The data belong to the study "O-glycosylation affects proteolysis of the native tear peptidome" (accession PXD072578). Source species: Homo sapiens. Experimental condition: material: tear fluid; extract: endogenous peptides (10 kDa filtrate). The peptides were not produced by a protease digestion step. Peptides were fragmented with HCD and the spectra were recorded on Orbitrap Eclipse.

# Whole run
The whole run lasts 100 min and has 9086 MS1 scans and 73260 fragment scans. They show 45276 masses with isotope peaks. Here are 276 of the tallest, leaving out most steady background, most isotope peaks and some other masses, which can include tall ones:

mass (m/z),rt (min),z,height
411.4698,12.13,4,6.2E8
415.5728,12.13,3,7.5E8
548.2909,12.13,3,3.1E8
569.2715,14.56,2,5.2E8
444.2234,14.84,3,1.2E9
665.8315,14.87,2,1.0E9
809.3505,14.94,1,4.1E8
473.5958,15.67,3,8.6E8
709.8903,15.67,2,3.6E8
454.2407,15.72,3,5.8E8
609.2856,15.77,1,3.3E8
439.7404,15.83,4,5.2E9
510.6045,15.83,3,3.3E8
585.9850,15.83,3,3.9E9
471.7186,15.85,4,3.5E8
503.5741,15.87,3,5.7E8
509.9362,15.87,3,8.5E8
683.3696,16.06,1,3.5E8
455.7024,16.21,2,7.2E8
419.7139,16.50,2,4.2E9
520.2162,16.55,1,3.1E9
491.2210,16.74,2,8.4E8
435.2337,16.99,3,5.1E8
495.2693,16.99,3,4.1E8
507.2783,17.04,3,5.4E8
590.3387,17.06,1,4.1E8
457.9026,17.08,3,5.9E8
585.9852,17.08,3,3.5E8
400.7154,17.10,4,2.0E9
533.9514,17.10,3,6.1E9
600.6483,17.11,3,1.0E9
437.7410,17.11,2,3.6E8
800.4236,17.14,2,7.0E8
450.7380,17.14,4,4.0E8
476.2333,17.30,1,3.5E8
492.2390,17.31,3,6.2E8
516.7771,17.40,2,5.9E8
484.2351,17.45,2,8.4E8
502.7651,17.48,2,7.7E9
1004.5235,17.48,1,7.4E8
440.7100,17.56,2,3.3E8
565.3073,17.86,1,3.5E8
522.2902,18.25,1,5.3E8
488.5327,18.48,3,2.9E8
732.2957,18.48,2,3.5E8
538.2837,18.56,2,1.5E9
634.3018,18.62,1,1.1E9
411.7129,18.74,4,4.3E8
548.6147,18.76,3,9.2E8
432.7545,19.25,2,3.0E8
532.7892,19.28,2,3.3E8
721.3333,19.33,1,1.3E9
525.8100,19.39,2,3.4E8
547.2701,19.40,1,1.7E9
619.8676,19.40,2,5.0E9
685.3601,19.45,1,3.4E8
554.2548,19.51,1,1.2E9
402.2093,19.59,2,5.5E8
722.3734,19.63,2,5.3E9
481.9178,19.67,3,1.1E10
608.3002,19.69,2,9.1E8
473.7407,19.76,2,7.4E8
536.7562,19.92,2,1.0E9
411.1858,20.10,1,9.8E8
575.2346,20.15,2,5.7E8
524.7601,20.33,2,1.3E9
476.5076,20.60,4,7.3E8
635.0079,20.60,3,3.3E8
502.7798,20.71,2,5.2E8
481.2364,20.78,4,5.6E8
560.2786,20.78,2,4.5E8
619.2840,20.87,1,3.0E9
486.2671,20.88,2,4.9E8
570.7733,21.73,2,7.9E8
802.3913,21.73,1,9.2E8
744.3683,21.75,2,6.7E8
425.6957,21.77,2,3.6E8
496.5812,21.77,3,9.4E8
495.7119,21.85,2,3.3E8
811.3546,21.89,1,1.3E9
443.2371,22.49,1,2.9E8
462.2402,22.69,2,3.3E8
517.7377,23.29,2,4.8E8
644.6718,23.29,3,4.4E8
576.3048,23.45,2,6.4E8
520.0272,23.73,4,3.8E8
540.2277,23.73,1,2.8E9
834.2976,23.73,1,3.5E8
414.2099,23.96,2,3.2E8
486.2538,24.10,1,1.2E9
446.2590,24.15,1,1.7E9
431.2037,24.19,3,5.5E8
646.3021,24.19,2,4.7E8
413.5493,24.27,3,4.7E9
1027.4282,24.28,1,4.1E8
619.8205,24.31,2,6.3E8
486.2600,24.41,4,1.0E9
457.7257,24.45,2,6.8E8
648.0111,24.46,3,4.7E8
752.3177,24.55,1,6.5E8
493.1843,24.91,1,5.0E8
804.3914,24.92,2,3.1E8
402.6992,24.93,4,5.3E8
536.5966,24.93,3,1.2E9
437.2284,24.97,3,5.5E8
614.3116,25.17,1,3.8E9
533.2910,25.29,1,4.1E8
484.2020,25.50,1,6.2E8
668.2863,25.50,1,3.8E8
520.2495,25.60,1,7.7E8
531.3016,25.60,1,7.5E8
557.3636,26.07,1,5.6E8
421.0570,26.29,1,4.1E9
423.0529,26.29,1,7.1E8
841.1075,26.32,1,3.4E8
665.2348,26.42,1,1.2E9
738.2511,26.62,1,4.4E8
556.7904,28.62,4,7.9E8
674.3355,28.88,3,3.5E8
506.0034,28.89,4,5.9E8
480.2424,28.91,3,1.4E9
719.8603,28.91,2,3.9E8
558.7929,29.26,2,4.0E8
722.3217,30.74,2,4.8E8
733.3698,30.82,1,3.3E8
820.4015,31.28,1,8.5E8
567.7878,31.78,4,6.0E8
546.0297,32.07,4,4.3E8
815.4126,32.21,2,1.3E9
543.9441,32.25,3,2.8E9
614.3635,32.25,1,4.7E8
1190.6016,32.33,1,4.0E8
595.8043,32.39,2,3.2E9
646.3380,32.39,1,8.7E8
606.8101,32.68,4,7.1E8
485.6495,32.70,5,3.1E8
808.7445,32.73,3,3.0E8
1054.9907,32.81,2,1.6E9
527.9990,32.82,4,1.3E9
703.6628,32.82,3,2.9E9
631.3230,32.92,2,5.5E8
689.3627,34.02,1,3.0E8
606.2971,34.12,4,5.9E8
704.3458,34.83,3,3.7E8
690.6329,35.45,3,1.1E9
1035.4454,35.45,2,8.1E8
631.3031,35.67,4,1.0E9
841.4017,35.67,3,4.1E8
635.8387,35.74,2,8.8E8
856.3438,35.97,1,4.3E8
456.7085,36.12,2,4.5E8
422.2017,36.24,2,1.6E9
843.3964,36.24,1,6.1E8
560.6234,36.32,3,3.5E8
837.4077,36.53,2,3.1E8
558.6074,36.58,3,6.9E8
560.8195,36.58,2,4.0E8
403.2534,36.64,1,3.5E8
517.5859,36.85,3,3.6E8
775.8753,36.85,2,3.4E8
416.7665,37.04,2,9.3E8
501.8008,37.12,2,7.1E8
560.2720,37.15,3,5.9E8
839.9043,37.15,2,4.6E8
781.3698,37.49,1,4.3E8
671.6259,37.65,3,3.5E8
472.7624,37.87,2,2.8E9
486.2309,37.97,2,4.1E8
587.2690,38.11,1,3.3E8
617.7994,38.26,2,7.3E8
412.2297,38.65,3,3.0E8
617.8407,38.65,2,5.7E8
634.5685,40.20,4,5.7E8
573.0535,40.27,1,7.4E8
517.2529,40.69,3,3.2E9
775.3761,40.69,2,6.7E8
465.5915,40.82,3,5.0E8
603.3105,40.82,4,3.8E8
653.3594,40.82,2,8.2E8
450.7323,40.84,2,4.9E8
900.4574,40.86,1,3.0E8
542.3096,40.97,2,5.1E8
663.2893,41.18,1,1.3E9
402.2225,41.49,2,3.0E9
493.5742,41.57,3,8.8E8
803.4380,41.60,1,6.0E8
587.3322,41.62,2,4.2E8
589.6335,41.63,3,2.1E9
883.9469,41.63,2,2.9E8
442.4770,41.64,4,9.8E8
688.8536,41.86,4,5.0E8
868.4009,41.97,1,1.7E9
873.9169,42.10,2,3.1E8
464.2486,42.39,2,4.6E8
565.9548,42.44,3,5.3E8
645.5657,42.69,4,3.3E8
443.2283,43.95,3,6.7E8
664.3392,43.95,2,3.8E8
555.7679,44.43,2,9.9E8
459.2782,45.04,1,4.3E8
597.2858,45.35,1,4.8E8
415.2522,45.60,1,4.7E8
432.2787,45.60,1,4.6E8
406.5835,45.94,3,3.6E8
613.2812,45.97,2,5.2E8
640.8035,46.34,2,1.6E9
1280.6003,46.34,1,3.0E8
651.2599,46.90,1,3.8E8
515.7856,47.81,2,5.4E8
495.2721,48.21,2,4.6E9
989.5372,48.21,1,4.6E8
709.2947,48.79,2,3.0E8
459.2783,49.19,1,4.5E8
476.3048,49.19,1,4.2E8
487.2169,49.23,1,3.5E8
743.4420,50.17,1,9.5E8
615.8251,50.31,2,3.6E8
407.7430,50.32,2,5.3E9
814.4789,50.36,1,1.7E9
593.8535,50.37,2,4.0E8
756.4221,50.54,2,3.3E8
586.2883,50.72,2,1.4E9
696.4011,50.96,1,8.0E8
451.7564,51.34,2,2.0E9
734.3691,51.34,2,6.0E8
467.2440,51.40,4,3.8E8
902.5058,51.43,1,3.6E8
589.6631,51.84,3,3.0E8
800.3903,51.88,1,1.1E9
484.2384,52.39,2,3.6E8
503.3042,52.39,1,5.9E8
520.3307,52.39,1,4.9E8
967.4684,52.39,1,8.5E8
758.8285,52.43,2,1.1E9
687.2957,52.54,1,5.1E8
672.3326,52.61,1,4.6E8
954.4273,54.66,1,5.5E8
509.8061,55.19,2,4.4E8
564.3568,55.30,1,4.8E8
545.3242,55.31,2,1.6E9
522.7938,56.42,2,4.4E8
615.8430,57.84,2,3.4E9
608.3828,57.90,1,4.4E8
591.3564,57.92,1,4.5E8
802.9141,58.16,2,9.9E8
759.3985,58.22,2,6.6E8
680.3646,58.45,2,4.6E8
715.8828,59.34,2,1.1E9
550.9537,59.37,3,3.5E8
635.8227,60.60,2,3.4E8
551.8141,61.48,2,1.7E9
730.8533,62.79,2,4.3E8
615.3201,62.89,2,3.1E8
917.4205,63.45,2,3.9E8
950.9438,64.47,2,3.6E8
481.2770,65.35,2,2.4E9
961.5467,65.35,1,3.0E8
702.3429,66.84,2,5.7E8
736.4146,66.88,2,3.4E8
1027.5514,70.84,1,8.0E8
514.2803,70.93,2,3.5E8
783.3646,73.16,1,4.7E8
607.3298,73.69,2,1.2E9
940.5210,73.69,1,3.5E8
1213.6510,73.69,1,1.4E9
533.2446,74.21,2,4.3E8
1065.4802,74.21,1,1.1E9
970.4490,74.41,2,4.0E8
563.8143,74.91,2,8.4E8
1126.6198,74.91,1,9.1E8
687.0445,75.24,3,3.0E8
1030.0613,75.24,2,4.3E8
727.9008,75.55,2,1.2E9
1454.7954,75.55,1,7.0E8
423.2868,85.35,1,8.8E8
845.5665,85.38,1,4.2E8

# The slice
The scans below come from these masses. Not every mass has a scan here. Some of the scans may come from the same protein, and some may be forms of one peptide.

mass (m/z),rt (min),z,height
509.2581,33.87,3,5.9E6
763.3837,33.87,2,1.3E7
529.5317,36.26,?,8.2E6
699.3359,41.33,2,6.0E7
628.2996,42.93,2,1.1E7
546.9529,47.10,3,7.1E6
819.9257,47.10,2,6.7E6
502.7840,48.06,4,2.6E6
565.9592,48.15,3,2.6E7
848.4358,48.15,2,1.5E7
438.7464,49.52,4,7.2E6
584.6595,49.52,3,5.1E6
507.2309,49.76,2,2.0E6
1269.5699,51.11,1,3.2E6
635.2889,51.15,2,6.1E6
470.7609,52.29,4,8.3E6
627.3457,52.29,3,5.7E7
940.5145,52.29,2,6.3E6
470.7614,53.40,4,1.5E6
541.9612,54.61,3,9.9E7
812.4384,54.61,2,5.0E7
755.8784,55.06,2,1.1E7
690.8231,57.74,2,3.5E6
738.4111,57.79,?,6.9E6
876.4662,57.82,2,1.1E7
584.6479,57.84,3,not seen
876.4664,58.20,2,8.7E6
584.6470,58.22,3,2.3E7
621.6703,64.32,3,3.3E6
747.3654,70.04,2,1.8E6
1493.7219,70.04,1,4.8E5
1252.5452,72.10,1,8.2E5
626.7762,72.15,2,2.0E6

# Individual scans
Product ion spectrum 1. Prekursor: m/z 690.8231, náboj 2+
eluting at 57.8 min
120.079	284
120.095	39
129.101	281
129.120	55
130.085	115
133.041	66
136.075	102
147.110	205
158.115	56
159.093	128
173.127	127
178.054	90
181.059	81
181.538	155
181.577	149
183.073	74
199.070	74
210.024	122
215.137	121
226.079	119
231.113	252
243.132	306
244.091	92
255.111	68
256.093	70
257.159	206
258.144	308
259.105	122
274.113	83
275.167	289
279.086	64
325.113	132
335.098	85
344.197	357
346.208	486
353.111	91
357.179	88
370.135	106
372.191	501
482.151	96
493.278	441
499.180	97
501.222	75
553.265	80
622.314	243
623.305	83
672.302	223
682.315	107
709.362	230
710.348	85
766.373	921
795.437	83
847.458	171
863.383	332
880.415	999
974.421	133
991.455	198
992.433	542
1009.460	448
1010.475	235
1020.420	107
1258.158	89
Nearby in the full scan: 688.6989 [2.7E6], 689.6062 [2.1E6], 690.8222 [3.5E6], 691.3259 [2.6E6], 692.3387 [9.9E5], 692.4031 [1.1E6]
Explained peaks: 120.08 -> immonium F | 129.10 -> y1-H2O | 130.09 -> y1-NH3 | 215.14 -> int(IE-CO) | 231.11 -> a2 | 243.13 -> int(IE) | 244.09 -> int(EN) | 257.16 -> y2-H2O | 258.14 -> y2-NH3 | 259.11 -> b2 | 275.17 -> y2 | 344.20 -> a3 | 346.21 -> y3 | 357.18 -> int(IEN) | 372.19 -> b3 | 493.28 -> y4 | 553.27 -> y10-NH3++ | 622.31 -> y5 | 672.30 -> b6 | 682.32 -> precursor-NH3++ | 709.36 -> y6 | 766.37 -> y7 | 863.38 -> y8-NH3 | 880.42 -> y8 | 991.46 -> y9-H2O | 992.43 -> y9-NH3 | 1009.46 -> y9
Sequence: [Gln->pyro-Glu]-QFIENGSEFAQK [99%]
Source protein: Extracellular glycoprotein lacritin (LACRT, Q9GZZ8)

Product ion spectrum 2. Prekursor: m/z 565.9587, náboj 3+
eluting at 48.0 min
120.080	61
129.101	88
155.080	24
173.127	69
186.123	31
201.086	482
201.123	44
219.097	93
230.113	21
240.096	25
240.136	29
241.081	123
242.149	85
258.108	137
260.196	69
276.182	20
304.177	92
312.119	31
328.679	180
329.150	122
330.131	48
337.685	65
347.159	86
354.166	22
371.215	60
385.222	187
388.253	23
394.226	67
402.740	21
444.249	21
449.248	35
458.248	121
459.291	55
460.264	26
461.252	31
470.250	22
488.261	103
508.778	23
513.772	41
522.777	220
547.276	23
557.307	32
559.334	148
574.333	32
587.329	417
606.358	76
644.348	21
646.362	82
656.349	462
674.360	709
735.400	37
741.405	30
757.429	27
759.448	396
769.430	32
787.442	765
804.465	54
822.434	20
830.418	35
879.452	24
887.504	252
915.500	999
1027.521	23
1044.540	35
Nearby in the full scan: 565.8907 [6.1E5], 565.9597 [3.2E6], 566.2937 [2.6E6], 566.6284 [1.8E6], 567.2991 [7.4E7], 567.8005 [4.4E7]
Explained peaks: 120.08 -> immonium F | 186.12 -> b2 | 260.20 -> y2 | 388.25 -> y3 | 459.29 -> y4 | 461.25 -> b4 | 557.31 -> b5-NH3 | 574.33 -> b5 | 606.36 -> y5 | 735.40 -> y6 | 822.43 -> y7 | 879.45 -> y8
Sequence: GKQFIENGSEFAQKL [90%]
Source protein: Extracellular glycoprotein lacritin (LACRT, Q9GZZ8)

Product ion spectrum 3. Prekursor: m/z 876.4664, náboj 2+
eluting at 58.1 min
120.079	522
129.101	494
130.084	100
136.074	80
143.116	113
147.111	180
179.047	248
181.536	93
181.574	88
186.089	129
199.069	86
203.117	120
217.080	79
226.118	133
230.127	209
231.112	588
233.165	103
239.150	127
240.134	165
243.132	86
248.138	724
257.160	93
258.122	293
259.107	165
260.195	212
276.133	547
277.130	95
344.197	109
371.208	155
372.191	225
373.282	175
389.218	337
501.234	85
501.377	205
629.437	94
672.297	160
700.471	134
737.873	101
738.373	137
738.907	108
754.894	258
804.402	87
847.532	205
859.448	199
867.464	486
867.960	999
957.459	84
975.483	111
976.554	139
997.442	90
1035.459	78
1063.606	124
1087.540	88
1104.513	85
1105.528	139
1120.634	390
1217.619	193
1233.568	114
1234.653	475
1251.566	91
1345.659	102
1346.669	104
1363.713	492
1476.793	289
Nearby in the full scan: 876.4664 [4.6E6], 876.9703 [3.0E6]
Explained peaks: 120.08 -> immonium F | 129.10 -> y1-H2O | 130.08 -> y1-NH3 | 147.11 -> y1 | 217.08 -> int(SE) | 243.13 -> int(IE) | 248.14 -> a2 | 257.16 -> int(QK) | 258.12 -> b2-H2O | 259.11 -> b2-NH3 | 260.20 -> y2 | 276.13 -> b2 | 371.21 -> b3-H2O | 372.19 -> b3-NH3 | 373.28 -> y3 | 389.22 -> b3 | 501.23 -> b4-NH3 | 501.38 -> y4 | 629.44 -> y5 | 672.30 -> b6-NH3 | 700.47 -> y6 | 737.87 -> b13-H2O++ | 738.37 -> b13-NH3++ | 738.91 -> y13++ | 847.53 -> y7 | 867.46 -> precursor-H2O++ | 867.96 -> precursor-NH3++ | 1035.46 -> b9-NH3 | 1063.61 -> y9 | 1120.63 -> y10 | 1233.57 -> b11-H2O | 1251.57 -> b11 | 1346.67 -> y12-NH3 | 1363.71 -> y12 | 1476.79 -> y13
Sequence: QFIENGSEFAQKLLK [99%]
Source protein: Extracellular glycoprotein lacritin (LACRT, Q9GZZ8)

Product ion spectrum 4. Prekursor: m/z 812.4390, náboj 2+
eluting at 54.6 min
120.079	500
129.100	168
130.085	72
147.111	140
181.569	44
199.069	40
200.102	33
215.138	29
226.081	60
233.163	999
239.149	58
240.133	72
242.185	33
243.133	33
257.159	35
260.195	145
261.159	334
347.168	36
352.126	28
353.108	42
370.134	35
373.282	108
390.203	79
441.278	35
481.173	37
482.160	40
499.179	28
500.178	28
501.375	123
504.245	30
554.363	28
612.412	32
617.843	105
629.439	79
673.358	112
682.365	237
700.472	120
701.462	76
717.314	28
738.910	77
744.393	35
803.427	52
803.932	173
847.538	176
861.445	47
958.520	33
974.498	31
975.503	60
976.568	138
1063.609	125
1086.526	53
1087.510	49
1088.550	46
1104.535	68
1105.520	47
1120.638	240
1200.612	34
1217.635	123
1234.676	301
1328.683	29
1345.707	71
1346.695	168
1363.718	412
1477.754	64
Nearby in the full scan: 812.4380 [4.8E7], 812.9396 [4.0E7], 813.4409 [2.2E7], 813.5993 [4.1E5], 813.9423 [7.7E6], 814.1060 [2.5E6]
Against scan 3, this peptide measures about 128.05 Da lighter. The peaks in common include scan 3's y4, y5, y6, y7, y9, y10, y12 and y13++. Shifted by that mass: scan 3's b3 to 261.16 (b2 here).
Explained peaks: 120.08 -> immonium F | 129.10 -> y1-H2O | 130.09 -> y1-NH3 | 147.11 -> y1 | 200.10 -> int(AQ) | 215.14 -> int(IE-CO) | 233.16 -> a2 | 242.19 -> y2-H2O | 243.13 -> int(IE) | 257.16 -> int(QK) | 260.20 -> y2 | 261.16 -> b2 | 347.17 -> int(FAQ) | 373.28 -> y3 | 390.20 -> b3 | 441.28 -> int(AQKL) | 501.38 -> y4 | 504.25 -> b4 | 612.41 -> y5-NH3 | 617.84 -> y11++ | 629.44 -> y5 | 673.36 -> y12-H2O++ | 682.37 -> y12++ | 700.47 -> y6 | 738.91 -> y13++ | 803.43 -> precursor-H2O++ | 803.93 -> precursor-NH3++ | 847.54 -> y7 | 976.57 -> y8 | 1063.61 -> y9 | 1120.64 -> y10 | 1217.64 -> y11-NH3 | 1234.68 -> y11 | 1345.71 -> y12-H2O | 1346.70 -> b12-H2O | 1363.72 -> y12 | 1477.75 -> b13
Sequence: FIENGSEFAQKLLK [99%]
Source protein: Extracellular glycoprotein lacritin (LACRT, Q9GZZ8)

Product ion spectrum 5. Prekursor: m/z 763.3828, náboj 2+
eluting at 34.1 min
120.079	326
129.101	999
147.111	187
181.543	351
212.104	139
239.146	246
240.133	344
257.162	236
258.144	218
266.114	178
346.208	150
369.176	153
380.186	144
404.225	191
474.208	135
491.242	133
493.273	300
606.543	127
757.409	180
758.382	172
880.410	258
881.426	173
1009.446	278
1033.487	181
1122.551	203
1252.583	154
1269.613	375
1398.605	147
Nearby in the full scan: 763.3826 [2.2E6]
Against scan 1, the neutral mass is about 145.12 Da heavier. Recurring here: scan 1's y3, y4, y8 and y9. Shifted by that mass: that scan's b2 to 404.23 (b3 here).
Explained peaks: 120.08 -> immonium F | 129.10 -> y1-H2O | 147.11 -> y1 | 239.15 -> b2-H2O | 240.13 -> b2-NH3 | 257.16 -> b2 | 258.14 -> y2-NH3 | 346.21 -> y3 | 404.23 -> b3 | 493.27 -> y4 | 880.41 -> y8 | 1009.45 -> y9 | 1033.49 -> b9 | 1122.55 -> y10 | 1252.58 -> y11-NH3 | 1269.61 -> y11
Sequence: KQFIENGSEFAQK [99%]
Source protein: Extracellular glycoprotein lacritin (LACRT, Q9GZZ8)

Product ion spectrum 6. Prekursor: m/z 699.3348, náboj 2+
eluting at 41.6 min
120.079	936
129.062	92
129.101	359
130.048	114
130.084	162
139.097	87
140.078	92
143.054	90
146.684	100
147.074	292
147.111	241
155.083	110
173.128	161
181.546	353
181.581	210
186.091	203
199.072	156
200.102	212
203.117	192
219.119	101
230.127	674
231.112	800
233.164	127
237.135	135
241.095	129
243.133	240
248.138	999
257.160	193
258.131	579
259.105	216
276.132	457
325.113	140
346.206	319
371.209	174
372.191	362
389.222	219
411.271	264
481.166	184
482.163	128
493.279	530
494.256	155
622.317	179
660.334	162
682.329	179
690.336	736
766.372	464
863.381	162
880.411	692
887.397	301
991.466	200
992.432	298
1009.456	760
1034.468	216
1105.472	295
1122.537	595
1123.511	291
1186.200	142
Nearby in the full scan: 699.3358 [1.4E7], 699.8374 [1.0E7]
Relative to scan 1, the neutral mass is about 17.02 Da heavier. Shared peaks include that scan's y3, y4, y5, y7, y8 and y9. Shifted by that mass: scan 1's b2 to 276.13, b3 to 389.22.
Explained peaks: 120.08 -> immonium F | 129.10 -> y1-H2O | 130.08 -> y1-NH3 | 147.11 -> y1 | 200.10 -> int(AQ) | 243.13 -> int(IE) | 248.14 -> a2 | 257.16 -> y2-H2O | 259.11 -> b2-NH3 | 276.13 -> b2 | 346.21 -> y3 | 371.21 -> b3-H2O | 372.19 -> b3-NH3 | 389.22 -> b3 | 493.28 -> y4 | 622.32 -> y5 | 690.34 -> precursor-H2O++ | 766.37 -> y7 | 863.38 -> y8-NH3 | 880.41 -> y8 | 887.40 -> b8-H2O | 992.43 -> y9-NH3 | 1009.46 -> y9 | 1034.47 -> b9-H2O | 1122.54 -> y10 | 1123.51 -> b10
Sequence: QFIENGSEFAQK [99%]
Source protein: Extracellular glycoprotein lacritin (LACRT, Q9GZZ8)

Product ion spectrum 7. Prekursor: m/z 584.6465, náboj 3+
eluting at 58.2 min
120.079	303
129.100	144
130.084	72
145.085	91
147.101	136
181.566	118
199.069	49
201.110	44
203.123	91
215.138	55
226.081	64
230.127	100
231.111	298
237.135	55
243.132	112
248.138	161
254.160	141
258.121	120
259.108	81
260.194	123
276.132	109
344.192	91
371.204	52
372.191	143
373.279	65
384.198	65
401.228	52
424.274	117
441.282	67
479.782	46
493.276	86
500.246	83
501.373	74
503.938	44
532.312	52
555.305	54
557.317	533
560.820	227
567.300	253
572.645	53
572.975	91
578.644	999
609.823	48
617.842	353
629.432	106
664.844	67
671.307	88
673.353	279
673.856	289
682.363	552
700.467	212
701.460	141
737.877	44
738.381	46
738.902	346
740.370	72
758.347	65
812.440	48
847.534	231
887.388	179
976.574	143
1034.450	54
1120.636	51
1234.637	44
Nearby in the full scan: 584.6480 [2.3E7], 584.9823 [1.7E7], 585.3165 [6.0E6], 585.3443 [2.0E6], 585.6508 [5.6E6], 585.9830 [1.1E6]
Same neutral mass as scan 3, at another charge and at about the same time. The peaks in common include scan 3's y2, y3, y4, y5, y6, y7, y10 and y13++.
Explained peaks: 120.08 -> immonium F | 129.10 -> y1-H2O | 130.08 -> y1-NH3 | 215.14 -> int(IE-CO) | 243.13 -> int(IE) | 248.14 -> a2 | 258.12 -> b2-H2O | 259.11 -> b2-NH3 | 260.19 -> y2 | 276.13 -> b2 | 371.20 -> b3-H2O | 372.19 -> b3-NH3 | 373.28 -> y3 | 424.27 -> y7++ | 441.28 -> int(AQKL) | 479.78 -> y8-H2O++ | 500.25 -> b4-H2O | 501.37 -> y4 | 532.31 -> y9++ | 560.82 -> y10++ | 578.64 -> precursor-H2O+++ | 617.84 -> y11++ | 629.43 -> y5 | 671.31 -> b6-H2O | 673.35 -> y12-H2O++ | 673.86 -> y12-NH3++ | 682.36 -> y12++ | 700.47 -> y6 | 737.88 -> b13-H2O++ | 738.38 -> b13-H2O++ 13C | 738.90 -> y13++ | 758.35 -> b7-H2O | 812.44 -> y14++ | 847.53 -> y7 | 887.39 -> b8-H2O | 976.57 -> y8 | 1034.45 -> b9-H2O | 1120.64 -> y10
Sequence: QFIENGSEFAQKLLK [99%]
Source protein: Extracellular glycoprotein lacritin (LACRT, Q9GZZ8)

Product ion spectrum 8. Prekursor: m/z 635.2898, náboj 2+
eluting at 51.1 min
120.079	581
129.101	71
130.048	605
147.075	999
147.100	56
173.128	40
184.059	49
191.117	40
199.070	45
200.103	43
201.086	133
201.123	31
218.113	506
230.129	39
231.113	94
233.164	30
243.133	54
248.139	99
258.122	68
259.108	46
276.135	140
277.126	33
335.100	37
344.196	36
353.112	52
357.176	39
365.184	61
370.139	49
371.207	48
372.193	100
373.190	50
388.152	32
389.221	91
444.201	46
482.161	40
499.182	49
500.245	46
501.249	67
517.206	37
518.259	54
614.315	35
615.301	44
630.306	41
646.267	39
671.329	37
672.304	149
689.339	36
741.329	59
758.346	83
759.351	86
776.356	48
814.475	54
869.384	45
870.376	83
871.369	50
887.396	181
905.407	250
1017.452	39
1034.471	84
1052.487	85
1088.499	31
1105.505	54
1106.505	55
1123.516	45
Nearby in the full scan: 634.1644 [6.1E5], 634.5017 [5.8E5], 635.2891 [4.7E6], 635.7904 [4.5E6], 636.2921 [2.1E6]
Relative to scan 6, this peptide measures about 128.09 Da lighter. The peaks in common include that scan's b2, b3 and b10. Moved by the same mass: that scan's y3 to 218.11 (y2 here), y4 to 365.18 (y3 here).
Explained peaks: 120.08 -> immonium F | 130.05 -> y1-NH3 | 147.08 -> y1 | 200.10 -> y2-H2O | 201.09 -> y2-NH3 | 218.11 -> y2 | 243.13 -> int(IE) | 248.14 -> a2 | 258.12 -> b2-H2O | 259.11 -> b2-NH3 | 276.14 -> b2 | 357.18 -> int(IEN) | 365.18 -> y3 | 371.21 -> b3-H2O | 372.19 -> b3-NH3 | 388.15 -> int(ENGS) | 389.22 -> b3 | 500.25 -> b4-H2O | 518.26 -> b4 | 671.33 -> b6-H2O | 672.30 -> b6-NH3 | 689.34 -> b6 | 758.35 -> b7-H2O | 776.36 -> b7 | 887.40 -> b8-H2O | 905.41 -> b8 | 1034.47 -> b9-H2O | 1052.49 -> b9 | 1105.51 -> b10-H2O | 1106.51 -> b10-NH3 | 1123.52 -> b10
Sequence: QFIENGSEFAQ [99%]
Source protein: Extracellular glycoprotein lacritin (LACRT, Q9GZZ8)

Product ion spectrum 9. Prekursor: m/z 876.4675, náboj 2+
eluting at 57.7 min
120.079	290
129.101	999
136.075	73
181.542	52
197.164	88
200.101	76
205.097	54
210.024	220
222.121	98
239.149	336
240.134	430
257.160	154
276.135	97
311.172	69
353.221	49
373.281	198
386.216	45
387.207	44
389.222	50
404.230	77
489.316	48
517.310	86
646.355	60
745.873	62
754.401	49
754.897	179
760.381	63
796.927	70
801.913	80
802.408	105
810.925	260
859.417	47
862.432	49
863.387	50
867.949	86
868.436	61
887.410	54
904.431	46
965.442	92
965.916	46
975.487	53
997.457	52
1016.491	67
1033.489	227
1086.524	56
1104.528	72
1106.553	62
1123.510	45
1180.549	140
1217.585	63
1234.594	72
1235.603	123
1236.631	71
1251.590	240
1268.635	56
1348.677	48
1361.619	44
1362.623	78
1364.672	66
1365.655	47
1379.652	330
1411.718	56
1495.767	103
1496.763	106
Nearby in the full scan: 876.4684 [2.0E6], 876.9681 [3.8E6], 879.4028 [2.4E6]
Relative to scan 5, this peptide measures about 226.17 Da heavier. The peaks in common include scan 5's b2, b3 and b9. Moved by the same mass: scan 5's y1 to 373.28 (y3 here), y9 to 1235.60 (y11 here), y11 to 1495.77 (y13 here).
Explained peaks: 120.08 -> immonium F | 200.10 -> int(AQ) | 239.15 -> b2-H2O | 240.13 -> b2-NH3 | 257.16 -> b2 | 276.14 -> int(QF) | 373.28 -> y3 | 386.22 -> b3-H2O | 387.21 -> b3-NH3 | 404.23 -> b3 | 489.32 -> a4 | 517.31 -> b4 | 646.36 -> b5 | 745.87 -> b13-NH3++ | 760.38 -> b6 | 801.91 -> b14-H2O++ | 802.41 -> b14-NH3++ | 810.93 -> b14++ | 867.95 -> precursor-NH3++ | 887.41 -> b8-NH3 | 904.43 -> b8 | 1033.49 -> b9 | 1180.55 -> b10 | 1235.60 -> y11 | 1251.59 -> b11 | 1348.68 -> y12 | 1361.62 -> b12-H2O | 1362.62 -> b12-NH3 | 1379.65 -> b12 | 1495.77 -> y13 | 1496.76 -> y13 13C
Sequence: KQFIENGSEFAQKLL [99%]
Source protein: Extracellular glycoprotein lacritin (LACRT, Q9GZZ8)

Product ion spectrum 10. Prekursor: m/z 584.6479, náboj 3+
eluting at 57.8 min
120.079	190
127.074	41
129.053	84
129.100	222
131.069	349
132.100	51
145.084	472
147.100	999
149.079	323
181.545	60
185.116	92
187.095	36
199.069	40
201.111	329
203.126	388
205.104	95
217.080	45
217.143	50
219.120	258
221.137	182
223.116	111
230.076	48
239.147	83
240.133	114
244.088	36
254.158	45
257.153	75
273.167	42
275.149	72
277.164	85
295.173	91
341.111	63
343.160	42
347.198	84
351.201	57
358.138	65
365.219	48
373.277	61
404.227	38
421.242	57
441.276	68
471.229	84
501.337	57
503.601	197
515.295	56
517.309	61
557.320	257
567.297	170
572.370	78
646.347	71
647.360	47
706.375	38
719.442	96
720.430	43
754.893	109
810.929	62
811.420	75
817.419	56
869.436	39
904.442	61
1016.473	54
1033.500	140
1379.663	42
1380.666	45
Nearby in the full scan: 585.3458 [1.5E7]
Same neutral mass as scan 9, in a different charge state and at about the same time. Recurring here: that scan's b3, b4, b5, b8, b9, b12, b14++ and y3.
Explained peaks: 120.08 -> b2-H2O++ | 132.10 -> y1 | 239.15 -> b2-H2O | 240.13 -> b2-NH3 | 373.28 -> y3 | 404.23 -> b3 | 501.34 -> y4 | 517.31 -> b4 | 572.37 -> y5 | 646.35 -> b5 | 719.44 -> y6 | 810.93 -> b14++ | 817.42 -> b7 | 904.44 -> b8 | 1016.47 -> b9-NH3 | 1033.50 -> b9 | 1379.66 -> b12 | 1380.67 -> b12 13C
Sequence: KQFIENGSEFAQKLL [99%]
Source protein: Extracellular glycoprotein lacritin (LACRT, Q9GZZ8)

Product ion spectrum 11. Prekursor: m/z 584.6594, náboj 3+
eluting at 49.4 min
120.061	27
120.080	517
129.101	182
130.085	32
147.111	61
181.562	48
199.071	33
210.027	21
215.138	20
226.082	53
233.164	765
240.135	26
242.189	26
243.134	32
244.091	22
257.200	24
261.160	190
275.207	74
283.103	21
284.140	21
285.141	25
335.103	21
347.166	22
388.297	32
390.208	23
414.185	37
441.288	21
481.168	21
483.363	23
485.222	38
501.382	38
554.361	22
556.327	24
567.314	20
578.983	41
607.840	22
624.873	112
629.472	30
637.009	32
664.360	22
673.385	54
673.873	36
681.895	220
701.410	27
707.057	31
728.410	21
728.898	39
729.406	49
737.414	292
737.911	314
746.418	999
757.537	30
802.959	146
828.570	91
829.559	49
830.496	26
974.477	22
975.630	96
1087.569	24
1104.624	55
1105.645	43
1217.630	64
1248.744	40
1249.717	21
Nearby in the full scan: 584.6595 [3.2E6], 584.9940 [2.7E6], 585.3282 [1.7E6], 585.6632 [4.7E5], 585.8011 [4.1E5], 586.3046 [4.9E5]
Compared with scan 4, this peptide measures about 128.09 Da heavier. Recurring here: scan 4's b2, b3 and y1. Moved by the same mass: that scan's y2 to 388.30 (y3 here), y3 to 501.38 (y4 here), y4 to 629.47 (y5 here), y5 to 757.54 (y6 here), y6 to 828.57 (y7 here).
Explained peaks: 120.08 -> immonium F | 130.09 -> y1-NH3 | 147.11 -> y1 | 233.16 -> a2 | 242.19 -> int(KL) | 243.13 -> int(IE) | 257.20 -> y2-H2O | 261.16 -> b2 | 275.21 -> y2 | 388.30 -> y3 | 390.21 -> b3 | 501.38 -> y4 | 578.98 -> precursor-NH3+++ | 624.87 -> y11++ | 629.47 -> y5 | 673.39 -> y12-NH3++ | 681.90 -> y12++ | 737.41 -> y13-H2O++ | 737.91 -> y13-NH3++ | 746.42 -> y13++ | 757.54 -> y6 | 802.96 -> y14++ | 828.57 -> y7 | 975.63 -> y8 | 1248.74 -> y11
Sequence: FIENGSEFAQKLLKK [99%]
Source protein: Extracellular glycoprotein lacritin (LACRT, Q9GZZ8)

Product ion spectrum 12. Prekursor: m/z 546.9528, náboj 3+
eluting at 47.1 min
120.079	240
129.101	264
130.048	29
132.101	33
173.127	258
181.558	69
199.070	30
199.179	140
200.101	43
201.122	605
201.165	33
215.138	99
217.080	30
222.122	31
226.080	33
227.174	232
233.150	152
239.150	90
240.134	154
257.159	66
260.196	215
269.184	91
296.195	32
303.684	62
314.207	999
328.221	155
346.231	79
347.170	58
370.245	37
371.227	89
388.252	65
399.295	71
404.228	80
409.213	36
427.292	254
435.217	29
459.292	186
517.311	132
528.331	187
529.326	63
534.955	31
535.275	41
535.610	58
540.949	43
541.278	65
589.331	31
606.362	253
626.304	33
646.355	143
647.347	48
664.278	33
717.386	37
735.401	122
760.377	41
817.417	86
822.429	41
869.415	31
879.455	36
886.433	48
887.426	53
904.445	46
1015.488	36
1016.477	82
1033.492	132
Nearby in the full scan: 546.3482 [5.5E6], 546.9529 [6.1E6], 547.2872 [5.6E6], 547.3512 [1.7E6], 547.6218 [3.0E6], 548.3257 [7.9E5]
Relative to scan 2, this peptide measures about 57.02 Da lighter. The peaks in common include scan 2's y2, y3, y4, y5, y6, y7 and y8. Moved by the same mass: that scan's b4 to 404.23 (b3 here), b5 to 517.31 (b4 here).
Explained peaks: 120.08 -> b2-H2O++ | 132.10 -> y1 | 239.15 -> b2-H2O | 240.13 -> b2-NH3 | 257.16 -> b2 | 260.20 -> y2 | 303.68 -> y5++ | 347.17 -> int(FAQ) | 370.25 -> y3-H2O | 371.23 -> y3-NH3 | 388.25 -> y3 | 404.23 -> b3 | 409.21 -> b7++ | 459.29 -> y4 | 517.31 -> b4 | 540.95 -> precursor-H2O+++ | 541.28 -> precursor-NH3+++ | 589.33 -> y5-NH3 | 606.36 -> y5 | 626.30 -> b11++ | 646.36 -> b5 | 717.39 -> y6-H2O | 735.40 -> y6 | 817.42 -> b7 | 822.43 -> y7 | 879.46 -> y8 | 886.43 -> b8-H2O | 887.43 -> b8-NH3 | 904.45 -> b8 | 1015.49 -> b9-H2O | 1033.49 -> b9
Sequence: KQFIENGSEFAQKL [99%]
Source protein: Extracellular glycoprotein lacritin (LACRT, Q9GZZ8)

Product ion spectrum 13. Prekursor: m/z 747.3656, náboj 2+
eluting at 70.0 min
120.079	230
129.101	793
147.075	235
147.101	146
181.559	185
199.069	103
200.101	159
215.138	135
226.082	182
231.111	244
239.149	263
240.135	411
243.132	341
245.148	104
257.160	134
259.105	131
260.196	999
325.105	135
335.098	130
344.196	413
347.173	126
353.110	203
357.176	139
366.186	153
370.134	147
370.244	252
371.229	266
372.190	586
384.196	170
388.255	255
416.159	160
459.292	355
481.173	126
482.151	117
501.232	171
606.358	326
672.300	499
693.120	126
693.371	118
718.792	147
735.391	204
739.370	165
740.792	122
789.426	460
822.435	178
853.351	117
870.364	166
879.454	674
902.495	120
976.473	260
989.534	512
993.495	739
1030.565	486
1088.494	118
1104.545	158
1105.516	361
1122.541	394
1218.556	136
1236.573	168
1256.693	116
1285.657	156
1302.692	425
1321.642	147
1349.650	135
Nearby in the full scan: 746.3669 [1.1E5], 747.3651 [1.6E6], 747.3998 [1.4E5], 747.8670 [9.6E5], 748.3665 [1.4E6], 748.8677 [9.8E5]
Against scan 1, this peptide measures about 113.09 Da heavier. The peaks in common include that scan's b2, b3 and b6. Moved by the same mass: scan 1's y2 to 388.26 (y3 here), y3 to 459.29 (y4 here), y4 to 606.36 (y5 here), y6 to 822.44 (y7 here), y7 to 879.45 (y8 here).
Explained peaks: 120.08 -> immonium F | 200.10 -> int(AQ) | 215.14 -> int(IE-CO) | 231.11 -> a2 | 243.13 -> int(IE) | 257.16 -> int(QK) | 259.11 -> b2 | 260.20 -> y2 | 344.20 -> a3 | 347.17 -> int(FAQ) | 357.18 -> int(IEN) | 370.24 -> y3-H2O | 371.23 -> y3-NH3 | 372.19 -> b3 | 388.26 -> y3 | 459.29 -> y4 | 501.23 -> b4 | 606.36 -> y5 | 672.30 -> b6 | 822.44 -> y7 | 870.36 -> b8-H2O | 879.45 -> y8 | 976.47 -> y9-NH3 | 993.50 -> y9 | 1105.52 -> y10-NH3 | 1122.54 -> y10
Sequence: [Gln->pyro-Glu]-QFIENGSEFAQKL [99%]
Source protein: Extracellular glycoprotein lacritin (LACRT, Q9GZZ8)

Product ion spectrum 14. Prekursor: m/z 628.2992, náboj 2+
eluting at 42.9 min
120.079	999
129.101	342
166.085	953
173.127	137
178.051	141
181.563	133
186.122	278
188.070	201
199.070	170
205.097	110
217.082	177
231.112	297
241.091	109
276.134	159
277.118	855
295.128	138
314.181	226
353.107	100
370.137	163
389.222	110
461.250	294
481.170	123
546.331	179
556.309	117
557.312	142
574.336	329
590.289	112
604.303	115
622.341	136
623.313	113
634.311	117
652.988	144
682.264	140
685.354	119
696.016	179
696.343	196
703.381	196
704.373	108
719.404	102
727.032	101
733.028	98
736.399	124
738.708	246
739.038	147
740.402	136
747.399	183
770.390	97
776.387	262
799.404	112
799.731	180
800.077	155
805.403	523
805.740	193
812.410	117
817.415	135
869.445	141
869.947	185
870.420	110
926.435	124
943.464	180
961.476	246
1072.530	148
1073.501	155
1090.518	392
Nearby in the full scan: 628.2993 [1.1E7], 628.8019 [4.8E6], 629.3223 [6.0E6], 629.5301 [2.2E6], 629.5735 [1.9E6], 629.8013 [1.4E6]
Compared with scan 2, this peptide measures about 440.27 Da lighter. Shared peaks include that scan's b2, b4 and b5. Moved by the same mass: scan 2's y5 to 166.09 (y1 here), y6 to 295.13 (y2 here).
Explained peaks: 120.08 -> immonium F | 166.09 -> y1 | 186.12 -> b2 | 199.07 -> int(SE-H2O) | 217.08 -> int(SE) | 276.13 -> int(QF) | 277.12 -> y2-H2O | 295.13 -> y2 | 314.18 -> b3 | 461.25 -> b4 | 557.31 -> b5-NH3 | 574.34 -> b5 | 682.26 -> y6 | 685.35 -> b6-H2O | 703.38 -> b6 | 799.40 -> b7-H2O | 817.42 -> b7 | 943.46 -> b9-H2O | 961.48 -> b9 | 1073.50 -> b10-NH3 | 1090.52 -> b10
Sequence: GKQFIENGSEF [99%]
Source protein: Extracellular glycoprotein lacritin (LACRT, Q9GZZ8)

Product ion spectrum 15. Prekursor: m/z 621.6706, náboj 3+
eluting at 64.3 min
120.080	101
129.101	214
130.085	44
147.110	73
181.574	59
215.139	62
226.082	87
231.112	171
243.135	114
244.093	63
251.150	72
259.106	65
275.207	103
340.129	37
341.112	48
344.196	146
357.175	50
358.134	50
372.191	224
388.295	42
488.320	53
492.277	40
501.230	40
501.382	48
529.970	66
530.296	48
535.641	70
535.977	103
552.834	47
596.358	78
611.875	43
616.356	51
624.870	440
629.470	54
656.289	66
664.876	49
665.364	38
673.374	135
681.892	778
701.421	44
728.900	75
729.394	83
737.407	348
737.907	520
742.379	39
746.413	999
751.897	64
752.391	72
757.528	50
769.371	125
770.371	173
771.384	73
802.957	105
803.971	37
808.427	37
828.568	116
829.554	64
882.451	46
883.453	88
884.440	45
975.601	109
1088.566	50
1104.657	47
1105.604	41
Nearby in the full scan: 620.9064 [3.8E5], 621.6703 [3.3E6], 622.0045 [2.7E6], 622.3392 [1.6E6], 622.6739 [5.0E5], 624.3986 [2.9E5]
Against scan 13, the neutral mass is about 369.27 Da heavier. Shared peaks include that scan's b2, b3 and b4. Shifted by that mass: scan 13's y2 to 629.47 (y5 here), y3 to 757.53 (y6 here), y4 to 828.57 (y7 here).
Explained peaks: 120.08 -> immonium F | 129.10 -> y1-H2O | 130.09 -> y1-NH3 | 147.11 -> y1 | 215.14 -> int(IE-CO) | 226.08 -> int(EN-H2O) | 231.11 -> a2 | 243.14 -> int(IE) | 244.09 -> int(EN) | 259.11 -> b2 | 275.21 -> y2 | 344.20 -> a3 | 357.18 -> int(IEN) | 372.19 -> b3 | 388.30 -> y3 | 488.32 -> y8++ | 501.23 -> b4 | 501.38 -> y4 | 535.64 -> y14+++ | 535.98 -> y14+++ 13C | 552.83 -> y9++ | 596.36 -> y10++ | 616.36 -> y11-NH3++ | 624.87 -> y11++ | 629.47 -> y5 | 673.37 -> y12-NH3++ | 681.89 -> y12++ | 737.41 -> y13-H2O++ | 737.91 -> y13-NH3++ | 746.41 -> y13++ | 757.53 -> y6 | 802.96 -> y14++ | 828.57 -> y7 | 1104.66 -> y9
Sequence: [Gln->pyro-Glu]-QFIENGSEFAQKLLKK [99%]
Source protein: Extracellular glycoprotein lacritin (LACRT, Q9GZZ8)

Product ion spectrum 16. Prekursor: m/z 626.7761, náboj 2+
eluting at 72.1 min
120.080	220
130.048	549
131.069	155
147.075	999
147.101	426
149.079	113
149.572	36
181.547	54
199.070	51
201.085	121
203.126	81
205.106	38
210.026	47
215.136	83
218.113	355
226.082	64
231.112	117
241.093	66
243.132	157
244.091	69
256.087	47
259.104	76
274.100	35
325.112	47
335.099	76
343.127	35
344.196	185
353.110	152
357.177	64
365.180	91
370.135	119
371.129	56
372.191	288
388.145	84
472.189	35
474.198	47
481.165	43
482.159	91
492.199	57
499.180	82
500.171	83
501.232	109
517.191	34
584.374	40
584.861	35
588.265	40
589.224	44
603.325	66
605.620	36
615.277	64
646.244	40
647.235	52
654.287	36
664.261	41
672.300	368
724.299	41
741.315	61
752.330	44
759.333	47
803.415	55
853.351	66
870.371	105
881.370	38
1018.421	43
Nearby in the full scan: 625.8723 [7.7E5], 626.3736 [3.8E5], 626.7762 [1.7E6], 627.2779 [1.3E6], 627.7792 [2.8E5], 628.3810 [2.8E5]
Relative to scan 8, the neutral mass is about 17.03 Da lighter. Recurring here: that scan's y1, y2 and y3. Moved by the same mass: that scan's b2 to 259.10, b3 to 372.19, b4 to 501.23, b6 to 672.30, b7 to 759.33.
Explained peaks: 120.08 -> immonium F | 130.05 -> y1-NH3 | 147.08 -> y1 | 201.09 -> y2-NH3 | 215.14 -> int(IE-CO) | 218.11 -> y2 | 226.08 -> int(EN-H2O) | 231.11 -> a2 | 241.09 -> b2-H2O | 243.13 -> int(IE) | 244.09 -> int(EN) | 259.10 -> b2 | 344.20 -> a3 | 357.18 -> int(IEN) | 365.18 -> y3 | 372.19 -> b3 | 388.15 -> int(ENGS) | 501.23 -> b4 | 615.28 -> b5 | 654.29 -> b6-H2O | 672.30 -> b6 | 741.32 -> b7-H2O | 752.33 -> y7 | 759.33 -> b7 | 870.37 -> b8-H2O | 881.37 -> y8 | 1018.42 -> b9-NH3
Sequence: [Gln->pyro-Glu]-QFIENGSEFAQ [99%]
Source protein: Extracellular glycoprotein lacritin (LACRT, Q9GZZ8)

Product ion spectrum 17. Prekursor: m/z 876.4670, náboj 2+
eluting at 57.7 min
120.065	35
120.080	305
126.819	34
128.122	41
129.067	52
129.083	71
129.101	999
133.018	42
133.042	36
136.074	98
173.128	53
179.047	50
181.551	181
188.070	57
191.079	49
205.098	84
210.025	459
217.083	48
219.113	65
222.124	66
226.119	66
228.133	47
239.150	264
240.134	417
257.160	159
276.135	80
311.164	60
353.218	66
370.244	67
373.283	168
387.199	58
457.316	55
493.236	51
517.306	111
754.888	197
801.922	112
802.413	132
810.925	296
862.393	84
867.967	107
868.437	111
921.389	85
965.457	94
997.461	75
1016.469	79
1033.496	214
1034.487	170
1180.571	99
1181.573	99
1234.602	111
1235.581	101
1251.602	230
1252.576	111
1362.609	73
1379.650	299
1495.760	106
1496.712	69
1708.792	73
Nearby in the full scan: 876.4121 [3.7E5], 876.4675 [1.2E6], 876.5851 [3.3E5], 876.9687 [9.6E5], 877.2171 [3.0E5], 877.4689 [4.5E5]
Same precursor as scan 9 and at about the same time. Shared peaks include scan 9's b4, b9, b10, b11, b12, b14++, y3 and y13.
Explained peaks: 120.08 -> immonium F | 217.08 -> int(SE) | 219.11 -> int(FA) | 239.15 -> b2-H2O | 240.13 -> b2-NH3 | 257.16 -> b2 | 276.14 -> int(QF) | 370.24 -> int(QKL) | 373.28 -> y3 | 387.20 -> b3-NH3 | 517.31 -> b4 | 801.92 -> b14-H2O++ | 802.41 -> b14-NH3++ | 810.93 -> b14++ | 867.97 -> precursor-NH3++ | 1016.47 -> b9-NH3 | 1033.50 -> b9 | 1180.57 -> b10 | 1181.57 -> b10 13C | 1251.60 -> b11 | 1362.61 -> b12-NH3 | 1379.65 -> b12 | 1495.76 -> y13
Sequence: KQFIENGSEFAQKLL [98%]
Source protein: Extracellular glycoprotein lacritin (LACRT, Q9GZZ8)

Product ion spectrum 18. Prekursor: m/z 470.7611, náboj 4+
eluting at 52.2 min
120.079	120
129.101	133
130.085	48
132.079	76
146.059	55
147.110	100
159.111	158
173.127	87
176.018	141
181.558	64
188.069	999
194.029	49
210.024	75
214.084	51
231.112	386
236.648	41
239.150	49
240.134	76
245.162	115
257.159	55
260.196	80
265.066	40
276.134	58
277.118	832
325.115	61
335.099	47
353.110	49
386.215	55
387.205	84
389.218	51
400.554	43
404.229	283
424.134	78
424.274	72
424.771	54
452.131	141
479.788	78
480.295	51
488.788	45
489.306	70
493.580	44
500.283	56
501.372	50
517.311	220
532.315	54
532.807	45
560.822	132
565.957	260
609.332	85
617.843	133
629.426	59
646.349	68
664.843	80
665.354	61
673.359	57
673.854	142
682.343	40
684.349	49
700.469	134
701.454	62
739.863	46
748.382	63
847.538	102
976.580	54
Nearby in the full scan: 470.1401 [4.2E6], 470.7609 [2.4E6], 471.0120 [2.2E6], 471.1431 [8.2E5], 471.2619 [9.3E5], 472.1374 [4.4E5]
Against scan 10, this peptide measures about 128.09 Da heavier. The peaks in common include that scan's b3, b4 and b5. Moved by the same mass: scan 10's y1 to 260.20 (y2 here), y3 to 501.37 (y4 here), y4 to 629.43 (y5 here), y5 to 700.47 (y6 here), y6 to 847.54 (y7 here).
Explained peaks: 120.08 -> b2-H2O++ | 129.10 -> y1-H2O | 130.09 -> y1-NH3 | 147.11 -> y1 | 239.15 -> b2-H2O | 240.13 -> b2-NH3 | 257.16 -> b2 | 260.20 -> y2 | 386.22 -> b3-H2O | 387.21 -> b3-NH3 | 389.22 -> int(QFI) | 404.23 -> b3 | 424.27 -> y7++ | 479.79 -> y8-H2O++ | 488.79 -> y8++ | 500.28 -> b4-NH3 | 501.37 -> y4 | 517.31 -> b4 | 532.32 -> y9++ | 560.82 -> y10++ | 609.33 -> y11-NH3++ | 617.84 -> y11++ | 629.43 -> y5 | 646.35 -> b5 | 673.36 -> y12-H2O++ | 673.85 -> y12-NH3++ | 700.47 -> y6 | 847.54 -> y7 | 976.58 -> y8
Sequence: KQFIENGSEFAQKLLK [99%]
Source protein: Extracellular glycoprotein lacritin (LACRT, Q9GZZ8)

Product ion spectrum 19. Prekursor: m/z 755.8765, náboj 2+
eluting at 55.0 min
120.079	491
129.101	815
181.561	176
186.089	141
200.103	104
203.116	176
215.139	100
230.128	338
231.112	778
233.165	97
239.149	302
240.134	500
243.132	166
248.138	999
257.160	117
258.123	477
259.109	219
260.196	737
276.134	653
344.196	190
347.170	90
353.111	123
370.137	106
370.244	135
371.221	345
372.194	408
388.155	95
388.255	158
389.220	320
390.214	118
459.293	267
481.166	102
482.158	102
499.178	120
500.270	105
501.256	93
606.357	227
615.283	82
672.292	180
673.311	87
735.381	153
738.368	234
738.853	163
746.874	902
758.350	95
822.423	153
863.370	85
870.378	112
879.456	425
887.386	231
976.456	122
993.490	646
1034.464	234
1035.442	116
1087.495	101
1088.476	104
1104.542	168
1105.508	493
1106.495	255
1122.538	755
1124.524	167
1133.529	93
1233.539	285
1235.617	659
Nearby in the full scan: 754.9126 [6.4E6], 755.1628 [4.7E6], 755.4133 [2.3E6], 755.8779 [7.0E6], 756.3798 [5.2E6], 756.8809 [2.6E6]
Relative to scan 13, the neutral mass is about 17.02 Da heavier. Recurring here: scan 13's y2, y3, y4, y5, y7, y8, y9 and y10. Moved by the same mass: that scan's b2 to 276.13, b3 to 389.22.
Explained peaks: 120.08 -> immonium F | 200.10 -> int(AQ) | 215.14 -> int(IE-CO) | 243.13 -> int(IE) | 248.14 -> a2 | 257.16 -> int(QK) | 258.12 -> b2-H2O | 259.11 -> b2-NH3 | 260.20 -> y2 | 276.13 -> b2 | 347.17 -> int(FAQ) | 370.24 -> y3-H2O | 372.19 -> b3-NH3 | 388.26 -> y3 | 389.22 -> b3 | 459.29 -> y4 | 606.36 -> y5 | 615.28 -> b5-NH3 | 672.29 -> b6-NH3 | 746.87 -> precursor-H2O++ | 758.35 -> b7-H2O | 822.42 -> y7 | 879.46 -> y8 | 887.39 -> b8-H2O | 976.46 -> y9-NH3 | 993.49 -> y9 | 1034.46 -> b9-H2O | 1035.44 -> b9-NH3 | 1104.54 -> y10-H2O | 1105.51 -> b10-H2O | 1106.50 -> b10-NH3 | 1122.54 -> y10 | 1233.54 -> b11-H2O | 1235.62 -> y11
Sequence: QFIENGSEFAQKL [99%]
Source protein: Extracellular glycoprotein lacritin (LACRT, Q9GZZ8)

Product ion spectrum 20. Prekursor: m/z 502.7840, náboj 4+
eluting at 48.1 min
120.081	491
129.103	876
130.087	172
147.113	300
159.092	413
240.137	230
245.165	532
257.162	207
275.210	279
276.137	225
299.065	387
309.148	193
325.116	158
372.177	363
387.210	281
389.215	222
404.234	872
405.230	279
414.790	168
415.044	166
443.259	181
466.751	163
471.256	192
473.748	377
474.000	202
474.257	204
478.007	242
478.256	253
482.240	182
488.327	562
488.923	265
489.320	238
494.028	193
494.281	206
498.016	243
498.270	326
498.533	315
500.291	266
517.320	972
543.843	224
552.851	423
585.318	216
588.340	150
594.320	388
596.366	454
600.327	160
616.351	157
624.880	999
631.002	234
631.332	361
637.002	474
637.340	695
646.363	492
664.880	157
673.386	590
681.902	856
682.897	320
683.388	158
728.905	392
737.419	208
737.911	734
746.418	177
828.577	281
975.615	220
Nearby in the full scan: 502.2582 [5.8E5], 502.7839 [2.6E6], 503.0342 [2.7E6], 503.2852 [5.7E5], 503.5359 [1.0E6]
Relative to scan 18, this peptide measures about 128.09 Da heavier. The peaks in common include that scan's b2, b3, b4, b5 and y1. Shifted by that mass, divided by the ion's charge: scan 18's y6 to 828.58 (y7 here), y7++ to 488.33 (y8++ here), y9++ to 596.37 (y10++ here), y10++ to 624.88 (y11++ here), y11++ to 681.90 (y12++ here).
Explained peaks: 120.08 -> b2-H2O++ | 129.10 -> y1-H2O | 130.09 -> y1-NH3 | 147.11 -> y1 | 240.14 -> b2-NH3 | 257.16 -> b2 | 275.21 -> y2 | 276.14 -> int(QF) | 387.21 -> b3-NH3 | 404.23 -> b3 | 414.79 -> y7++ | 488.33 -> y8++ | 498.53 -> precursor-NH3++++ | 500.29 -> b4-NH3 | 517.32 -> b4 | 543.84 -> y9-H2O++ | 552.85 -> y9++ | 596.37 -> y10++ | 616.35 -> y11-NH3++ | 624.88 -> y11++ | 646.36 -> b5 | 673.39 -> y12-NH3++ | 681.90 -> y12++ | 737.42 -> y13-H2O++ | 737.91 -> y13-NH3++ | 746.42 -> y13++ | 828.58 -> y7
Sequence: KQFIENGSEFAQKLLKK [99%]
Source protein: Extracellular glycoprotein lacritin (LACRT, Q9GZZ8)

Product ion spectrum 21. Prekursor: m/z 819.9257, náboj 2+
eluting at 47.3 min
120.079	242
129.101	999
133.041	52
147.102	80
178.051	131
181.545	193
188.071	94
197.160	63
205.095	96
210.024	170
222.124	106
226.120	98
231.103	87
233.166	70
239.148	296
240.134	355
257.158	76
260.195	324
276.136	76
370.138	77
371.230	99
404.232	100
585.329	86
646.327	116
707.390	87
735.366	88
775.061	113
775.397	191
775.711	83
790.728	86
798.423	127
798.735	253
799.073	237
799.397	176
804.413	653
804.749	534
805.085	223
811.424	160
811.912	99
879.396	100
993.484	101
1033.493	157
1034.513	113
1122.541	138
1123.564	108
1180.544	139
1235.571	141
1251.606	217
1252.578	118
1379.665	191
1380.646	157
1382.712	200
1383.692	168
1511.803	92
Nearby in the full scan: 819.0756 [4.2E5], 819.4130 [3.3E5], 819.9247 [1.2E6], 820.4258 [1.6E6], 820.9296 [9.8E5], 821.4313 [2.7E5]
Same neutral mass as scan 12, in a different charge state and at about the same time. Shared peaks include that scan's b2, b3, b9 and y2.
Explained peaks: 120.08 -> immonium F | 239.15 -> b2-H2O | 240.13 -> b2-NH3 | 257.16 -> b2 | 260.20 -> y2 | 371.23 -> y3-NH3 | 404.23 -> b3 | 799.40 -> b7-H2O | 804.41 -> y7-H2O | 811.42 -> precursor-NH3++ | 993.48 -> y9 | 1033.49 -> b9 | 1122.54 -> y10 | 1180.54 -> b10 | 1251.61 -> b11 | 1379.67 -> b12 | 1382.71 -> y12
Sequence: KQFIENGSEFAQKL [99%]
Source protein: Extracellular glycoprotein lacritin (LACRT, Q9GZZ8)

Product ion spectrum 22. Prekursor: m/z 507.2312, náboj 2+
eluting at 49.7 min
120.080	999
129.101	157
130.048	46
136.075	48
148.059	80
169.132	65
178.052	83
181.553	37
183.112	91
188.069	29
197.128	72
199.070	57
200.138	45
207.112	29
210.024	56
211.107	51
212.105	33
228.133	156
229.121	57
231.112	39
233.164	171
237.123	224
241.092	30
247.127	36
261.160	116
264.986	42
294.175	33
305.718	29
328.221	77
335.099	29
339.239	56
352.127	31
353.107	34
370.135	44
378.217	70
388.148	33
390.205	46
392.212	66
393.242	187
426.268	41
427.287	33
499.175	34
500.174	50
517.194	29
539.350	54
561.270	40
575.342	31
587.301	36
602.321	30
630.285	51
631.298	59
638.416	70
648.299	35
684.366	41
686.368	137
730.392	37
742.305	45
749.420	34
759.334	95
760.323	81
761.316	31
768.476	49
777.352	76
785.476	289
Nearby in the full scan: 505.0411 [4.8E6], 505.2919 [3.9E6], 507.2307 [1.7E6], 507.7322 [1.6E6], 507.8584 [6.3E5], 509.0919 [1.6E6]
Against scan 4, the neutral mass is about 610.42 Da lighter. The peaks in common include scan 4's b2 and b3. Shifted by that mass: scan 4's y7 to 237.12 (y2 here).
Explained peaks: 120.08 -> immonium F | 233.16 -> a2 | 237.12 -> y2 | 261.16 -> b2 | 388.15 -> int(ENGS) | 390.21 -> b3 | 561.27 -> b5 | 630.29 -> b6-H2O | 648.30 -> b6 | 759.33 -> b7-H2O | 760.32 -> b7-NH3 | 777.35 -> b7
Sequence: FIENGSEFA [80%]
Source protein: Extracellular glycoprotein lacritin (LACRT, Q9GZZ8), if the peptide is right

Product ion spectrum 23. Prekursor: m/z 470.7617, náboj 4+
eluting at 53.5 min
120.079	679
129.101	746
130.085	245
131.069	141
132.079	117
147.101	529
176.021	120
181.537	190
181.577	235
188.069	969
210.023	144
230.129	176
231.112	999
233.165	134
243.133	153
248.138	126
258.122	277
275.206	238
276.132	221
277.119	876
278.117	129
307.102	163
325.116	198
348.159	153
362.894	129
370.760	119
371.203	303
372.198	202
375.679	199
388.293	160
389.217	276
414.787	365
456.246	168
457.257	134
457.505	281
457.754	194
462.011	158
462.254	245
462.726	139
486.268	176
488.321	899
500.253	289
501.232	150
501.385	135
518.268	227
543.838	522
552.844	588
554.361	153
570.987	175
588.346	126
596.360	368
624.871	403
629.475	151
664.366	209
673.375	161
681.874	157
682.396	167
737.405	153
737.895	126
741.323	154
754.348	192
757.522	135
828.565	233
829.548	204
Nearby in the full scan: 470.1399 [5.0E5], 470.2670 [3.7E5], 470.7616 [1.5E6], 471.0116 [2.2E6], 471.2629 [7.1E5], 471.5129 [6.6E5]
Against scan 15, this peptide measures about 17.03 Da heavier. The peaks in common include that scan's y4, y5, y6, y7, y8++, y9++, y10++ and y11++. Moved by the same mass: that scan's b2 to 276.13, b3 to 389.22, b4 to 518.27.
Explained peaks: 120.08 -> immonium F | 130.09 -> y1-NH3 | 243.13 -> int(IE) | 248.14 -> a2 | 258.12 -> b2-H2O | 275.21 -> y2 | 276.13 -> b2 | 277.12 -> int(EF) | 348.16 -> int(EFA) | 370.76 -> y6-NH3++ | 371.20 -> b3-H2O | 372.20 -> b3-NH3 | 388.29 -> y3 | 389.22 -> b3 | 414.79 -> y7++ | 488.32 -> y8++ | 500.25 -> b4-H2O | 501.23 -> b4-NH3 | 501.39 -> y4 | 518.27 -> b4 | 543.84 -> y9-H2O++ | 552.84 -> y9++ | 596.36 -> y10++ | 624.87 -> y11++ | 629.48 -> y5 | 673.38 -> y12-NH3++ | 737.41 -> y13-H2O++ | 737.90 -> y13-NH3++ | 757.52 -> y6 | 828.57 -> y7
Sequence: QFIENGSEFAQKLLKK [99%]
Source protein: Extracellular glycoprotein lacritin (LACRT, Q9GZZ8)

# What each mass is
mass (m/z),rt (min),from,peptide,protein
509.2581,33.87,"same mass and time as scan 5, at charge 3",KQFIENGSEFAQK,LACRT
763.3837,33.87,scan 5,KQFIENGSEFAQK,LACRT
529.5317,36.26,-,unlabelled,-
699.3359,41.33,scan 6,QFIENGSEFAQK,LACRT
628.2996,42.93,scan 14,GKQFIENGSEF,LACRT
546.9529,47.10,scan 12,KQFIENGSEFAQKL,LACRT
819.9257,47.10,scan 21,KQFIENGSEFAQKL,LACRT
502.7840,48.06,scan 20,KQFIENGSEFAQKLLKK,LACRT
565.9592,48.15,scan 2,GKQFIENGSEFAQKL,LACRT
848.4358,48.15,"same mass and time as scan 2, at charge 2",GKQFIENGSEFAQKL,LACRT
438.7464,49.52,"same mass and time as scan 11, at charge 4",FIENGSEFAQKLLKK,LACRT
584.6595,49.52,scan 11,FIENGSEFAQKLLKK,LACRT
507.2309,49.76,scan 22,FIENGSEFA (uncertain),"LACRT, if the peptide is right"
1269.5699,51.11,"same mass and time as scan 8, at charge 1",QFIENGSEFAQ,LACRT
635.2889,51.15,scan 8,QFIENGSEFAQ,LACRT
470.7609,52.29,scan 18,KQFIENGSEFAQKLLK,LACRT
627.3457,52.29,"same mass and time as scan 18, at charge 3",KQFIENGSEFAQKLLK,LACRT
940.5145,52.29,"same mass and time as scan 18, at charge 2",KQFIENGSEFAQKLLK,LACRT
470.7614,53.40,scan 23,QFIENGSEFAQKLLKK,LACRT
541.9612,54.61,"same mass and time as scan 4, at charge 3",FIENGSEFAQKLLK,LACRT
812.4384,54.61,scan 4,FIENGSEFAQKLLK,LACRT
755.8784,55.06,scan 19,QFIENGSEFAQKL,LACRT
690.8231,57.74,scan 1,[Gln->pyro-Glu]-QFIENGSEFAQK,LACRT
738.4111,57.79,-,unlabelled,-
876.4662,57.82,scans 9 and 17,KQFIENGSEFAQKLL,LACRT
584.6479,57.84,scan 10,KQFIENGSEFAQKLL,LACRT
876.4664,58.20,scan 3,QFIENGSEFAQKLLK,LACRT
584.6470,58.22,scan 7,QFIENGSEFAQKLLK,LACRT
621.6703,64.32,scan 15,[Gln->pyro-Glu]-QFIENGSEFAQKLLKK,LACRT
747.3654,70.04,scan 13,[Gln->pyro-Glu]-QFIENGSEFAQKL,LACRT
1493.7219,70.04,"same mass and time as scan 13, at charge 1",[Gln->pyro-Glu]-QFIENGSEFAQKL,LACRT
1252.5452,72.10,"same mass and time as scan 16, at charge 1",[Gln->pyro-Glu]-QFIENGSEFAQ,LACRT
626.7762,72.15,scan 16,[Gln->pyro-Glu]-QFIENGSEFAQ,LACRT

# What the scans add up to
- Scans 1, 2, 3, 4, 5, 6, 7, 8, 9, 10, 11, 12, 13, 14, 15, 16, 17, 18, 19, 20, 21 and 23: 14 peptides of Extracellular glycoprotein lacritin (LACRT, Q9GZZ8). These scans cover residues 113-130 of its 138 residues. Scan 22 may belong here too.